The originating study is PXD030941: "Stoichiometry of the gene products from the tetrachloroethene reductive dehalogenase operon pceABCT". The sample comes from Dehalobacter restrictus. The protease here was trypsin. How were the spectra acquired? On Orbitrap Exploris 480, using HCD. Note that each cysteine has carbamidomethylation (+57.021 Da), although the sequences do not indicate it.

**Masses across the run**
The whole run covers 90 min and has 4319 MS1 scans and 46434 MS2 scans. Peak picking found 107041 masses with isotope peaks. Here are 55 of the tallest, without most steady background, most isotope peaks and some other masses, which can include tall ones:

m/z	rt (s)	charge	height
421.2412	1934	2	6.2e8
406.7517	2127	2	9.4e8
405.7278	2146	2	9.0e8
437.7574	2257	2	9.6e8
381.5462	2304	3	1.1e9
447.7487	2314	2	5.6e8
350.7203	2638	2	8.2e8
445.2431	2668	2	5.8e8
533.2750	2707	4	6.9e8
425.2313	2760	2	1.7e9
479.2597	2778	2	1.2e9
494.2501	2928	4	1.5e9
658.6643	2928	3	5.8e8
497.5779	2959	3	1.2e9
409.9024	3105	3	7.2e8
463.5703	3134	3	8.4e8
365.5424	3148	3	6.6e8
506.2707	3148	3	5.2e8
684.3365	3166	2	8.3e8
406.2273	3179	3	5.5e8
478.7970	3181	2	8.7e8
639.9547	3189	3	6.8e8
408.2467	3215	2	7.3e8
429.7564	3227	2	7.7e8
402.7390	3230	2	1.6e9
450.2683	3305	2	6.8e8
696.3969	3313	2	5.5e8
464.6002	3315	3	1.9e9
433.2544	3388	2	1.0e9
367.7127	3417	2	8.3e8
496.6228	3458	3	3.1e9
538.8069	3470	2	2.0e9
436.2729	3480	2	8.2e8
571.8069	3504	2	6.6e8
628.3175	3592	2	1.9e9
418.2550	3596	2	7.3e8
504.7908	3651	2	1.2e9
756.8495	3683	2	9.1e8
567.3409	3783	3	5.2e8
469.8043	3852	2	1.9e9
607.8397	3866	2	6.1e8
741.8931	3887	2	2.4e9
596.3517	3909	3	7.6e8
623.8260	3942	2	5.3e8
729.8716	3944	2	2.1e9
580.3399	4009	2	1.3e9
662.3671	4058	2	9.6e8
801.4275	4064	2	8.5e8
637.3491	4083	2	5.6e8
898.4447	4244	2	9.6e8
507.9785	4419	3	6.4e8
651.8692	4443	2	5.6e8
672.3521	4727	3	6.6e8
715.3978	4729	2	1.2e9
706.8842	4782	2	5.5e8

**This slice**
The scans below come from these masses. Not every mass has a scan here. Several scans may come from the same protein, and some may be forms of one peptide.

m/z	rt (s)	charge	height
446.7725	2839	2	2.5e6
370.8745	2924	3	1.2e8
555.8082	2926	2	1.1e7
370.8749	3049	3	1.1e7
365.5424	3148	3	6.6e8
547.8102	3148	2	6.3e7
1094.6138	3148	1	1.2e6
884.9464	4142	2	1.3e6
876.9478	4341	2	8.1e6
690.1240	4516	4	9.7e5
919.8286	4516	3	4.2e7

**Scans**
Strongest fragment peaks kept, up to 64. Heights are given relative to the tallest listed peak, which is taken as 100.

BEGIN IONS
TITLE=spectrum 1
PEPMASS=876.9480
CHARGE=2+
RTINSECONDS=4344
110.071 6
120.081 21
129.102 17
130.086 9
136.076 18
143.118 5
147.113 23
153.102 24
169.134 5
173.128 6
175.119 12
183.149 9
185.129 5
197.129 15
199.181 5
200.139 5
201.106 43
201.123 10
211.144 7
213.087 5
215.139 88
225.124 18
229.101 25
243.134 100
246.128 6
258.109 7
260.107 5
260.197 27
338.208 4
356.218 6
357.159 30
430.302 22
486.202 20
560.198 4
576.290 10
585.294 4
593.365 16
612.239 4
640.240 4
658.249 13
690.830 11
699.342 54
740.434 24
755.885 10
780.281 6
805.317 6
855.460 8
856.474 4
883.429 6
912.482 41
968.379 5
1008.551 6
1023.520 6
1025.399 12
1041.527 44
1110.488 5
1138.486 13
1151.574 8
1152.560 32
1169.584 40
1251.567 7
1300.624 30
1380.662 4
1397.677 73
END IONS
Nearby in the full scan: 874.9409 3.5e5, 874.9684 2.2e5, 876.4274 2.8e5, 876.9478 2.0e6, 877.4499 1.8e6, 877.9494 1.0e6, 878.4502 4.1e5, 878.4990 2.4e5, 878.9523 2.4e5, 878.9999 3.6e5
Peak annotations:
ion	m/z
y1	147.113
y2	260.197
y4	430.302
y5	593.365
y6	740.434
y7	855.460
y8	912.482
y9	1041.527
y10	1169.584
y10^2	585.294
y11	1300.624
y12	1397.677
y12^2	699.342
y13^2	755.885
b2	243.134
b3	356.218
y1-H2O	129.102
y1-NH3	130.086
y9-H2O	1023.520
y10-H2O	1151.574
y10-NH3	1152.560
y10-H2O^2	576.290
y12-NH3	1380.662
y12-NH3^2	690.830
b2-H2O	225.124
b3-H2O	338.208
a2	215.139
int(LP-CO)	183.149
int(PM-CO)	201.106
int(LP)	211.144
int(PM)	229.101
int(QE)	258.109
int(MQ)	260.107
int(PMQ)	357.159
int(PMQE)	486.202
int(PMQEGD)	658.249
imm. F	120.081
imm. Y	136.076
Sequences that fit:
1. ELLPMQEGDFYGILK (99%)

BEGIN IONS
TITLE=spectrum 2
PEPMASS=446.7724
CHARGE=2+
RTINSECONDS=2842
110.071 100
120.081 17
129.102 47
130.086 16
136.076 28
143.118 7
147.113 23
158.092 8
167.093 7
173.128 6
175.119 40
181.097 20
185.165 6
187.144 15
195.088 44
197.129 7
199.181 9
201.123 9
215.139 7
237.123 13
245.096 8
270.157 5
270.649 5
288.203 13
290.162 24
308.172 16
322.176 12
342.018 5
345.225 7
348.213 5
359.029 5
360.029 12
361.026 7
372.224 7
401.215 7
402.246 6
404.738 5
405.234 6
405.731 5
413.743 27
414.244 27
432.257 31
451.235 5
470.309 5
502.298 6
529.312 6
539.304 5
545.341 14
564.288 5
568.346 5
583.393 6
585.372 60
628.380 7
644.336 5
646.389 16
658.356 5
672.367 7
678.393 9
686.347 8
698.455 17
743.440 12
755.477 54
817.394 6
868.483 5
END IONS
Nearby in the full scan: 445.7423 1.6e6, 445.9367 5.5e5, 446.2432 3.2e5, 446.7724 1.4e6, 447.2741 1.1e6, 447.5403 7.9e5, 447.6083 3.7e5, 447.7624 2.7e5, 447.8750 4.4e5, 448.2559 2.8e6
Peak annotations:
ion	m/z
y1	175.119
y2	288.203
y5	585.372
y6	698.455
y7	755.477
b2	195.088
b3	308.172
y1-NH3	158.092
y3-NH3	372.224
y4-H2O	470.309
y5-NH3	568.346
b3-H2O	290.162
a2	167.093
int(VT-CO)	173.128
int(TI-CO)	187.144
int(PV)	197.129
int(VT)	201.123
int(TI)	215.139
imm. H	110.071
Sequences that fit:
1. HGLPVTIR (99%)

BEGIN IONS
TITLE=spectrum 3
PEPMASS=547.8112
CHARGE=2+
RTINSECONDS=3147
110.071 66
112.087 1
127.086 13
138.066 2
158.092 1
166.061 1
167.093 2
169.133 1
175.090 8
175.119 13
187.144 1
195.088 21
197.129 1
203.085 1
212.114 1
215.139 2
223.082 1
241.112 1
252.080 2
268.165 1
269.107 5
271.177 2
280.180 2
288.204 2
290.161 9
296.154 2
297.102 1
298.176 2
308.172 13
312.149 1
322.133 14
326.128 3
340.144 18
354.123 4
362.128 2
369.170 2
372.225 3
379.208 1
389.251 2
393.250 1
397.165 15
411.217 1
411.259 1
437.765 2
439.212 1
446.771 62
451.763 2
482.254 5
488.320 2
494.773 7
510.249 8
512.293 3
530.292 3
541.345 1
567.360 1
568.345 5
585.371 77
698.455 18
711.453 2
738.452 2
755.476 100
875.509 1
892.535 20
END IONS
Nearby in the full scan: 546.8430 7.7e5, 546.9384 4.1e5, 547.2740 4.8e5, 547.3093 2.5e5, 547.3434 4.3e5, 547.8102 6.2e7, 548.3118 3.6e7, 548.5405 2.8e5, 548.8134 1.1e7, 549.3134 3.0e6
Relative to scan 2, this peptide measures about 202.08 Da heavier. Recurring here: that scan's y1, y2, y5, y6 and y7. Shifted by that mass: that scan's b2 to 397.165 (b4 here), b3 to 510.249 (b5 here).
Peak annotations:
ion	m/z
y1	175.119
y2	288.204
y3	389.251
y4	488.320
y5	585.371
y6	698.455
y7	755.476
y8	892.535
y8^2	446.771
y9^2	512.293
b2	203.085
b3	340.144
b4	397.165
b5	510.249
y1-NH3	158.092
y2-NH3	271.177
y3-NH3	372.225
y5-H2O	567.360
y5-NH3	568.345
y7-NH3	738.452
y8-NH3	875.509
y8-H2O^2	437.765
b3-H2O	322.133
a2	175.090
a3	312.149
a4	369.170
a5	482.254
int(HG-CO)	167.093
int(PV-CO)	169.133
int(TI-CO)	187.144
int(HG)	195.088
int(PV)	197.129
int(TI)	215.139
int(MH-CO)	241.112
int(GLP)	268.165
int(MH)	269.107
int(PVT)	298.176
int(HGL)	308.172
int(MHG)	326.128
int(LPVT)	411.259
int(MHGL)	439.212
imm. H	110.071
imm. R-NH3	112.087
Sequences that fit:
1. AMHGLPVTIR (99%)

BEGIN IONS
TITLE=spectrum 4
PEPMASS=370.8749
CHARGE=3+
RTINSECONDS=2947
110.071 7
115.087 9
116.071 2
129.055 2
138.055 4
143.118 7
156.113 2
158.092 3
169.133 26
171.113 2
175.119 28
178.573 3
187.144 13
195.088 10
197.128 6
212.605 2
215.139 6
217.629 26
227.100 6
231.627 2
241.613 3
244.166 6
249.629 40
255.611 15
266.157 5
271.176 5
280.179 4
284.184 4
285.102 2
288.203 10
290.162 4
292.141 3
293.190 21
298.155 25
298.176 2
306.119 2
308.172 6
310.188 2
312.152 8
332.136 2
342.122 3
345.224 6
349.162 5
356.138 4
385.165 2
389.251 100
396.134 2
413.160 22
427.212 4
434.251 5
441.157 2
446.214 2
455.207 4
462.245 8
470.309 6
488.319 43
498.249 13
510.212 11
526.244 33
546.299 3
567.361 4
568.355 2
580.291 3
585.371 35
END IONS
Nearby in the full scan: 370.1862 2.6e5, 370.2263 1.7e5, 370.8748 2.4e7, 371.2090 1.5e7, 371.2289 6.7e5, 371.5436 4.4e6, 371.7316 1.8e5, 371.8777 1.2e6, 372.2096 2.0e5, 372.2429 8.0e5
Relative to scan 3, this peptide measures about 16.00 Da heavier. Shared peaks include that scan's y1, y2, y3, y4 and y5. Shifted by that mass: scan 3's b3 to 356.138, b4 to 413.160, b5 to 526.244.
Peak annotations:
ion	m/z
y1	175.119
y2	288.203
y3	389.251
y4	488.319
y5	585.371
y5^2	293.190
b3	356.138
b3^2	178.573
b4	413.160
b5	526.244
b6^2	312.152
y1-NH3	158.092
y2-NH3	271.176
y4-H2O	470.309
y5-H2O	567.361
y5-H2O^2	284.184
b3-CH4SO	292.141
b4-CH4SO	349.162
b5-CH4SO	462.245
a4	385.165
a5	498.249
int(GL-CO)	143.118
int(PV-CO)	169.133
int(GL)	171.113
int(TI-CO)	187.144
int(HG)	195.088
int(PV)	197.128
int(TI)	215.139
int(M[Oxidation]H)	285.102
int(PVT)	298.176
int(HGL)	308.172
int(M[Oxidation]HG)	342.122
int(M[Oxidation]HGL)	455.207
imm. H	110.071
Sequences that fit:
1. AM[Oxidation]HGLPVTIR (99%)

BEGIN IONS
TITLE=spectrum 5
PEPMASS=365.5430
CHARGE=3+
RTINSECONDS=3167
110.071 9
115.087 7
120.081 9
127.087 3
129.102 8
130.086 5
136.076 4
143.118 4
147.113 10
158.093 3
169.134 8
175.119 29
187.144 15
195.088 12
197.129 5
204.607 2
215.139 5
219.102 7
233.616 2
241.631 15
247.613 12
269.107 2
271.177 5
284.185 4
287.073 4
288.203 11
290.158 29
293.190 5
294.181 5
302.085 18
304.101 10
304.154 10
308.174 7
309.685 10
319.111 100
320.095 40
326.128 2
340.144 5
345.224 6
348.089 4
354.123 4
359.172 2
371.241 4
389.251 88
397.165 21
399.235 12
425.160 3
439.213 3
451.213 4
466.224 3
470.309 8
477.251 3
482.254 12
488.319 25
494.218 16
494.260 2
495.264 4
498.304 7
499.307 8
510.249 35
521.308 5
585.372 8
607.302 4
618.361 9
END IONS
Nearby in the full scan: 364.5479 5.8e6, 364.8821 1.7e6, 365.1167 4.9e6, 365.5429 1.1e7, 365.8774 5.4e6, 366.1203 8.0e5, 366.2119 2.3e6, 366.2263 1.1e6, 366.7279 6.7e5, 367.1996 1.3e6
The same neutral mass as scan 3, in a different charge state and at about the same time. The peaks in common include that scan's b3, b4, b5, y1, y2, y3, y4 and y5.
Peak annotations:
ion	m/z
y1	175.119
y2	288.203
y3	389.251
y4	488.319
y5	585.372
y5^2	293.190
b3	340.144
b4	397.165
b5	510.249
b6	607.302
b6^2	304.154
y1-NH3	158.093
y2-NH3	271.177
y3-H2O	371.241
y4-H2O	470.309
y5-H2O^2	284.185
a5	482.254
int(HGL)	308.174
int(MHG)	326.128
int(MHGL)	439.213
imm. H	110.071
Sequences that fit:
1. AMHGLPVTIR (99%)

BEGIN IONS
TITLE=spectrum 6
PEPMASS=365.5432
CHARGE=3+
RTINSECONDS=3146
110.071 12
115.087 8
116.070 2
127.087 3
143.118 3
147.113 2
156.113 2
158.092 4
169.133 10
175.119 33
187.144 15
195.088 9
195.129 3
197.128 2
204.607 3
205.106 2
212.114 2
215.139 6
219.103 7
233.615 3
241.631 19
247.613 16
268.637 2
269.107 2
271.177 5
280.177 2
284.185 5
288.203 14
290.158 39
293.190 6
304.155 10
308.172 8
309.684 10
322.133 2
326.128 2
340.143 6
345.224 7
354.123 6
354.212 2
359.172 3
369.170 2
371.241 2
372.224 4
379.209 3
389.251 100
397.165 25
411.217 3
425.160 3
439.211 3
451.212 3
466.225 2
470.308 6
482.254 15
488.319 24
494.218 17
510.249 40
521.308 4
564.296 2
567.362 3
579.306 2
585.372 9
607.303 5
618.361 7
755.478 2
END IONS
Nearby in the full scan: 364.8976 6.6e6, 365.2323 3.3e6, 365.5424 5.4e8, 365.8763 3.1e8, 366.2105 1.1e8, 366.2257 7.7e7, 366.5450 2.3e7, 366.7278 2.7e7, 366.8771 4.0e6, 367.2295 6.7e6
Same neutral mass as scan 3, at another charge and at about the same time. Shared peaks include scan 3's b4, b5, y1, y2, y3, y4, y5 and y7.
Peak annotations:
ion	m/z
y1	175.119
y2	288.203
y3	389.251
y3^2	195.129
y4	488.319
y5	585.372
y5^2	293.190
y7	755.478
b3	340.143
b4	397.165
b5	510.249
b6	607.303
b6^2	304.155
y1-NH3	158.092
y2-NH3	271.177
y3-H2O	371.241
y3-NH3	372.224
y4-H2O	470.308
y5-H2O	567.362
y5-H2O^2	284.185
b3-H2O	322.133
a4	369.170
a5	482.254
a6	579.306
int(PV-CO)	169.133
int(TI-CO)	187.144
int(HG)	195.088
int(PV)	197.128
int(TI)	215.139
int(MH)	269.107
int(HGL)	308.172
int(MHG)	326.128
int(MHGL)	439.211
imm. H	110.071
Sequences that fit:
1. AMHGLPVTIR (99%)

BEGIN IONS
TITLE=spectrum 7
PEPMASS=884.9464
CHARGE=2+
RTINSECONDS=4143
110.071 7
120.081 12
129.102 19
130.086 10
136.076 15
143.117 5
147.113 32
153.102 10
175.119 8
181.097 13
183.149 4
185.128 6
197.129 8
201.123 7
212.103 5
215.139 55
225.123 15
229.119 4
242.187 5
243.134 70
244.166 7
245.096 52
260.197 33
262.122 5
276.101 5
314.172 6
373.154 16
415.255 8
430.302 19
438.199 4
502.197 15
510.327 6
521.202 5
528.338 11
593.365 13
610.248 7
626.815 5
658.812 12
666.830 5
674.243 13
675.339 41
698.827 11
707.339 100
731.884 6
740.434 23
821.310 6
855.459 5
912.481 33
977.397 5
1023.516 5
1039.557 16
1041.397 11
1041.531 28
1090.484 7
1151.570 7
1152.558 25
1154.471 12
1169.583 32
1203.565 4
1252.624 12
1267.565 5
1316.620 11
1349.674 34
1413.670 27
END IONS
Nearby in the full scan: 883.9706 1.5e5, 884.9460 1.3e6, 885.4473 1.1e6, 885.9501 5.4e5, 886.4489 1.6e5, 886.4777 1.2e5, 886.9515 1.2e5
Against scan 1, the neutral mass is about 16.00 Da heavier. Shared peaks include that scan's y2, y4, y5, y6, y7, y8, y9 and y10. Moved by the same mass, divided by the ion's charge: that scan's y11 to 1316.620, y12 to 1413.670, y12^2 to 707.339.
Peak annotations:
ion	m/z
y1	147.113
y2	260.197
y4	430.302
y5	593.365
y6	740.434
y7	855.459
y8	912.481
y9	1041.531
y10	1169.583
y11	1316.620
y11^2	658.812
y12	1413.670
y12^2	707.339
b2	243.134
y1-H2O	129.102
y1-NH3	130.086
y2-H2O	242.187
y9-H2O	1023.516
y10-H2O	1151.570
y10-NH3	1152.558
y11-CH4SO	1252.624
y11-CH4SO^2	626.815
y12-CH4SO	1349.674
y12-CH4SO^2	675.339
y12-NH3^2	698.827
b2-H2O	225.123
a2	215.139
int(PM[Oxidation])	245.096
int(M[Oxidation]Q)	276.101
int(PM[Oxidation]Q)	373.154
int(PM[Oxidation]QE)	502.197
int(PM[Oxidation]QEGD)	674.243
imm. F	120.081
imm. Y	136.076
Sequences that fit:
1. ELLPM[Oxidation]QEGDFYGILK (99%)

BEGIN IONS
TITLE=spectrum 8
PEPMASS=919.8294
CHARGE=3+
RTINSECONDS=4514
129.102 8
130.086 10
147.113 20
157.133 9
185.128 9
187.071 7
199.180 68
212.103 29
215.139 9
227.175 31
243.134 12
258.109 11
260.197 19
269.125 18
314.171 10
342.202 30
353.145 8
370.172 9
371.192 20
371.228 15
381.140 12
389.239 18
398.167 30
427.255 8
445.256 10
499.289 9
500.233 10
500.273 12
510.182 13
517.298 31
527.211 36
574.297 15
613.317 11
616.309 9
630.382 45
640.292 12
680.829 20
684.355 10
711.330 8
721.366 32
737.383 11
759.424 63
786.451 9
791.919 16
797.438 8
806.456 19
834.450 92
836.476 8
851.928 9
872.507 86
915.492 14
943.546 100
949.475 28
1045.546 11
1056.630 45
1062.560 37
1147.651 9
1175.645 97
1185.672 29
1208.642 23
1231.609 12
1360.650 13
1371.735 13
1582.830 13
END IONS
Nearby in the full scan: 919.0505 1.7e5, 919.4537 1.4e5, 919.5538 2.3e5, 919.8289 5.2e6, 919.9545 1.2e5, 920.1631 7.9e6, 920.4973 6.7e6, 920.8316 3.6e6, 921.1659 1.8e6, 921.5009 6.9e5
Peak annotations:
ion	m/z
y1	147.113
y2	260.197
y3	389.239
y4	517.298
y5	630.382
y6	759.424
y7	872.507
y8	943.546
y9	1056.630
y10	1185.672
y12	1371.735
y14	1582.830
y14^2	791.919
y21^2	1208.642
b2	227.175
b3	342.202
b7	786.451
b8	915.492
b9	1062.560
b10	1175.645
y1-H2O	129.102
y1-NH3	130.086
y3-H2O	371.228
y4-H2O	499.289
y4-NH3	500.273
a2	199.180
a10	1147.651
int(LA-CO)	157.133
int(LA)	185.128
int(GE)	187.071
int(PN)	212.103
int(EL-CO)	215.139
int(EL)	243.134
int(QE)	258.109
int(PNG)	269.125
int(ELA)	314.171
int(EIQ)	371.192
int(PNGE)	398.167
int(ELAL)	427.255
int(PPLH)	445.256
int(EIQE)	500.233
int(PNGEE)	527.211
int(PPLHE)	574.297
int(PNGEEL)	640.292
int(PPLHEF)	721.366
Sequences that fit:
1. LLDPPLHEFLPNGEELALEIQELK (99%)

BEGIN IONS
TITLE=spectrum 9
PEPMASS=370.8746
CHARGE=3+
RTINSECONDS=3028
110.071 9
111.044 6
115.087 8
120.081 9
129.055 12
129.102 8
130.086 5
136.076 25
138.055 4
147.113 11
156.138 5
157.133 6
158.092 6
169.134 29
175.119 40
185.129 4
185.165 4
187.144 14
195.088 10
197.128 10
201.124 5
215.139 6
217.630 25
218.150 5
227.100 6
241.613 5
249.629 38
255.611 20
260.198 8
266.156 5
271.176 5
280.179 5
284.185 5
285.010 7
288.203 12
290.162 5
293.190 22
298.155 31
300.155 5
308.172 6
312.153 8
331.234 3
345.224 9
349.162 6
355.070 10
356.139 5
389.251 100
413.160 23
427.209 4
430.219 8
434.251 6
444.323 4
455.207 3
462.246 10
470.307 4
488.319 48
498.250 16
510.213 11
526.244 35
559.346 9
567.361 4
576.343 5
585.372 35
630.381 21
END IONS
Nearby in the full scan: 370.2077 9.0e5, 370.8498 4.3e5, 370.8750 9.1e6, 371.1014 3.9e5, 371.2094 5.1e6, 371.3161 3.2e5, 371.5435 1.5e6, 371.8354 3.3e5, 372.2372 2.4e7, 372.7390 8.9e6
Same precursor as scan 4. The peaks in common include that scan's b5, b6^2, y1, y2, y3, y4, y5 and y5^2.
Peak annotations:
ion	m/z
y1	175.119
y2	288.203
y3	389.251
y4	488.319
y5	585.372
y5^2	293.190
b3	356.139
b4	413.160
b5	526.244
b6^2	312.153
y1-NH3	158.092
y2-NH3	271.176
y4-H2O	470.307
y5-H2O	567.361
y5-H2O^2	284.185
b4-CH4SO	349.162
b5-CH4SO	462.246
a5	498.250
int(PV-CO)	169.134
int(TI-CO)	187.144
int(HG)	195.088
int(PV)	197.128
int(VT)	201.124
int(TI)	215.139
int(HGL)	308.172
int(M[Oxidation]HGL)	455.207
imm. H	110.071
Sequences that fit:
1. AM[Oxidation]HGLPVTIR (99%)

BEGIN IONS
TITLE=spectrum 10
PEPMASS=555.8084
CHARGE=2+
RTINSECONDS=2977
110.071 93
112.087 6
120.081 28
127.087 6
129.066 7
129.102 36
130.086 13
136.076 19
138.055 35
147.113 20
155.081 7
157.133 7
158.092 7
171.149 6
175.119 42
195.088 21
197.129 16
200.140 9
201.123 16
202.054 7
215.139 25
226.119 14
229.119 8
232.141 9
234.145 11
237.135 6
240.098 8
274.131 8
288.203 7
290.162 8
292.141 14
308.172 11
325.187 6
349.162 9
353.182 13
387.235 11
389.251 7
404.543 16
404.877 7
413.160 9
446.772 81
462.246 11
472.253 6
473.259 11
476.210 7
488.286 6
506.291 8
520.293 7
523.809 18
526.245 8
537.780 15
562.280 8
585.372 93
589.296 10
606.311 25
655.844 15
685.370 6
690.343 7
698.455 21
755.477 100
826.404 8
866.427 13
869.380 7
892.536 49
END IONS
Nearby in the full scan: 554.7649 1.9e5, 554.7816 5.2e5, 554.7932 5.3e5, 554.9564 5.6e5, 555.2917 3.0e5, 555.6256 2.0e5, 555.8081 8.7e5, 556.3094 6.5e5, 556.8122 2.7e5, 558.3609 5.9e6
Same neutral mass as scan 9, at another charge. Shared peaks include that scan's b4, b5, y1, y2, y3 and y5.
Peak annotations:
ion	m/z
y1	175.119
y2	288.203
y3	389.251
y5	585.372
y6	698.455
y7	755.477
y8	892.536
y8^2	446.772
y9^2	520.293
b4	413.160
b5	526.245
y1-NH3	158.092
b2-CH4SO	155.081
b3-CH4SO	292.141
b4-CH4SO	349.162
b5-CH4SO	462.246
parent-CH4SO^2	523.809
int(HG)	195.088
int(PV)	197.129
int(VT)	201.123
int(TI)	215.139
int(HGL)	308.172
imm. H	110.071
imm. R-NH3	112.087
Sequences that fit:
1. AM[Oxidation]HGLPVTIR (99%)

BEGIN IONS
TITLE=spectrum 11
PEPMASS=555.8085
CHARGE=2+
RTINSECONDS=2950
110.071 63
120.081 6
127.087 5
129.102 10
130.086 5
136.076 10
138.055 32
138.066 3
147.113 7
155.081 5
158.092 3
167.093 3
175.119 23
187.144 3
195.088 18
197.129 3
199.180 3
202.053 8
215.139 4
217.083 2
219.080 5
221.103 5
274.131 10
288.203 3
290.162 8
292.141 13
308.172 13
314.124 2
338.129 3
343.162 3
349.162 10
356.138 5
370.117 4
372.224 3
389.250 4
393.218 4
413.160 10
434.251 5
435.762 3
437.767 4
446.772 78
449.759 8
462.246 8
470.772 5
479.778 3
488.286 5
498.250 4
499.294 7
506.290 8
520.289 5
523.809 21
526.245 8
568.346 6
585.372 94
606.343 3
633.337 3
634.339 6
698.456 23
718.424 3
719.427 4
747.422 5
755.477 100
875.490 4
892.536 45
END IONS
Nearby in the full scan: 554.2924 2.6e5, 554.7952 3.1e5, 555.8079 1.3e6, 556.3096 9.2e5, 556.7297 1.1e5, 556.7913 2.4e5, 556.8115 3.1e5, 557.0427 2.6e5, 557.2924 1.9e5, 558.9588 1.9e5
The same precursor as scan 10 and at about the same time. Recurring here: that scan's y2, y3, y5, y6, y7, y8, y8^2 and y9^2.
Peak annotations:
ion	m/z
y1	175.119
y2	288.203
y3	389.250
y5	585.372
y6	698.456
y7	755.477
y8	892.536
y8^2	446.772
y9^2	520.289
b2	219.080
b3	356.138
b4	413.160
b5	526.245
y1-NH3	158.092
y3-NH3	372.224
y5-NH3	568.346
y8-H2O^2	437.767
b2-CH4SO	155.081
b3-CH4SO	292.141
b3-H2O	338.129
b4-CH4SO	349.162
b5-CH4SO	462.246
a5	498.250
parent-CH4SO^2	523.809
int(HG-CO)	167.093
int(TI-CO)	187.144
int(HG)	195.088
int(PV)	197.129
int(TI)	215.139
int(HGL)	308.172
imm. H	110.071
Sequences that fit:
1. AM[Oxidation]HGLPVTIR (99%)

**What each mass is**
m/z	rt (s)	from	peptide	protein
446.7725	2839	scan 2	HGLPVTIR	Pyruvate, phosphate dikinase (A0A857DGC1)
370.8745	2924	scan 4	AM[Oxidation]HGLPVTIR	Pyruvate, phosphate dikinase (A0A857DGC1)
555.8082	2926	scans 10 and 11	AM[Oxidation]HGLPVTIR	Pyruvate, phosphate dikinase (A0A857DGC1)
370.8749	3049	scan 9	AM[Oxidation]HGLPVTIR	Pyruvate, phosphate dikinase (A0A857DGC1)
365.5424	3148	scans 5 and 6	AMHGLPVTIR	Pyruvate, phosphate dikinase (A0A857DGC1)
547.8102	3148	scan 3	AMHGLPVTIR	Pyruvate, phosphate dikinase (A0A857DGC1)
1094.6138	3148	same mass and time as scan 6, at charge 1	AMHGLPVTIR	Pyruvate, phosphate dikinase (A0A857DGC1)
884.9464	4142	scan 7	ELLPM[Oxidation]QEGDFYGILK	Pyruvate, phosphate dikinase (A0A857DGC1)
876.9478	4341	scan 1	ELLPMQEGDFYGILK	Pyruvate, phosphate dikinase (A0A857DGC1)
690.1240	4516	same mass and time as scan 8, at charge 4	LLDPPLHEFLPNGEELALEIQELK	Pyruvate, phosphate dikinase (A0A857DGC1)
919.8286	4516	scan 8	LLDPPLHEFLPNGEELALEIQELK	Pyruvate, phosphate dikinase (A0A857DGC1)

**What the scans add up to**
- Scans 1, 2, 3, 4, 5, 6, 7, 8, 9, 10 and 11: 4 peptides of Pyruvate, phosphate dikinase (GQ588_03370, A0A857DGC1). These scans cover residues 592-640 of its 887 residues.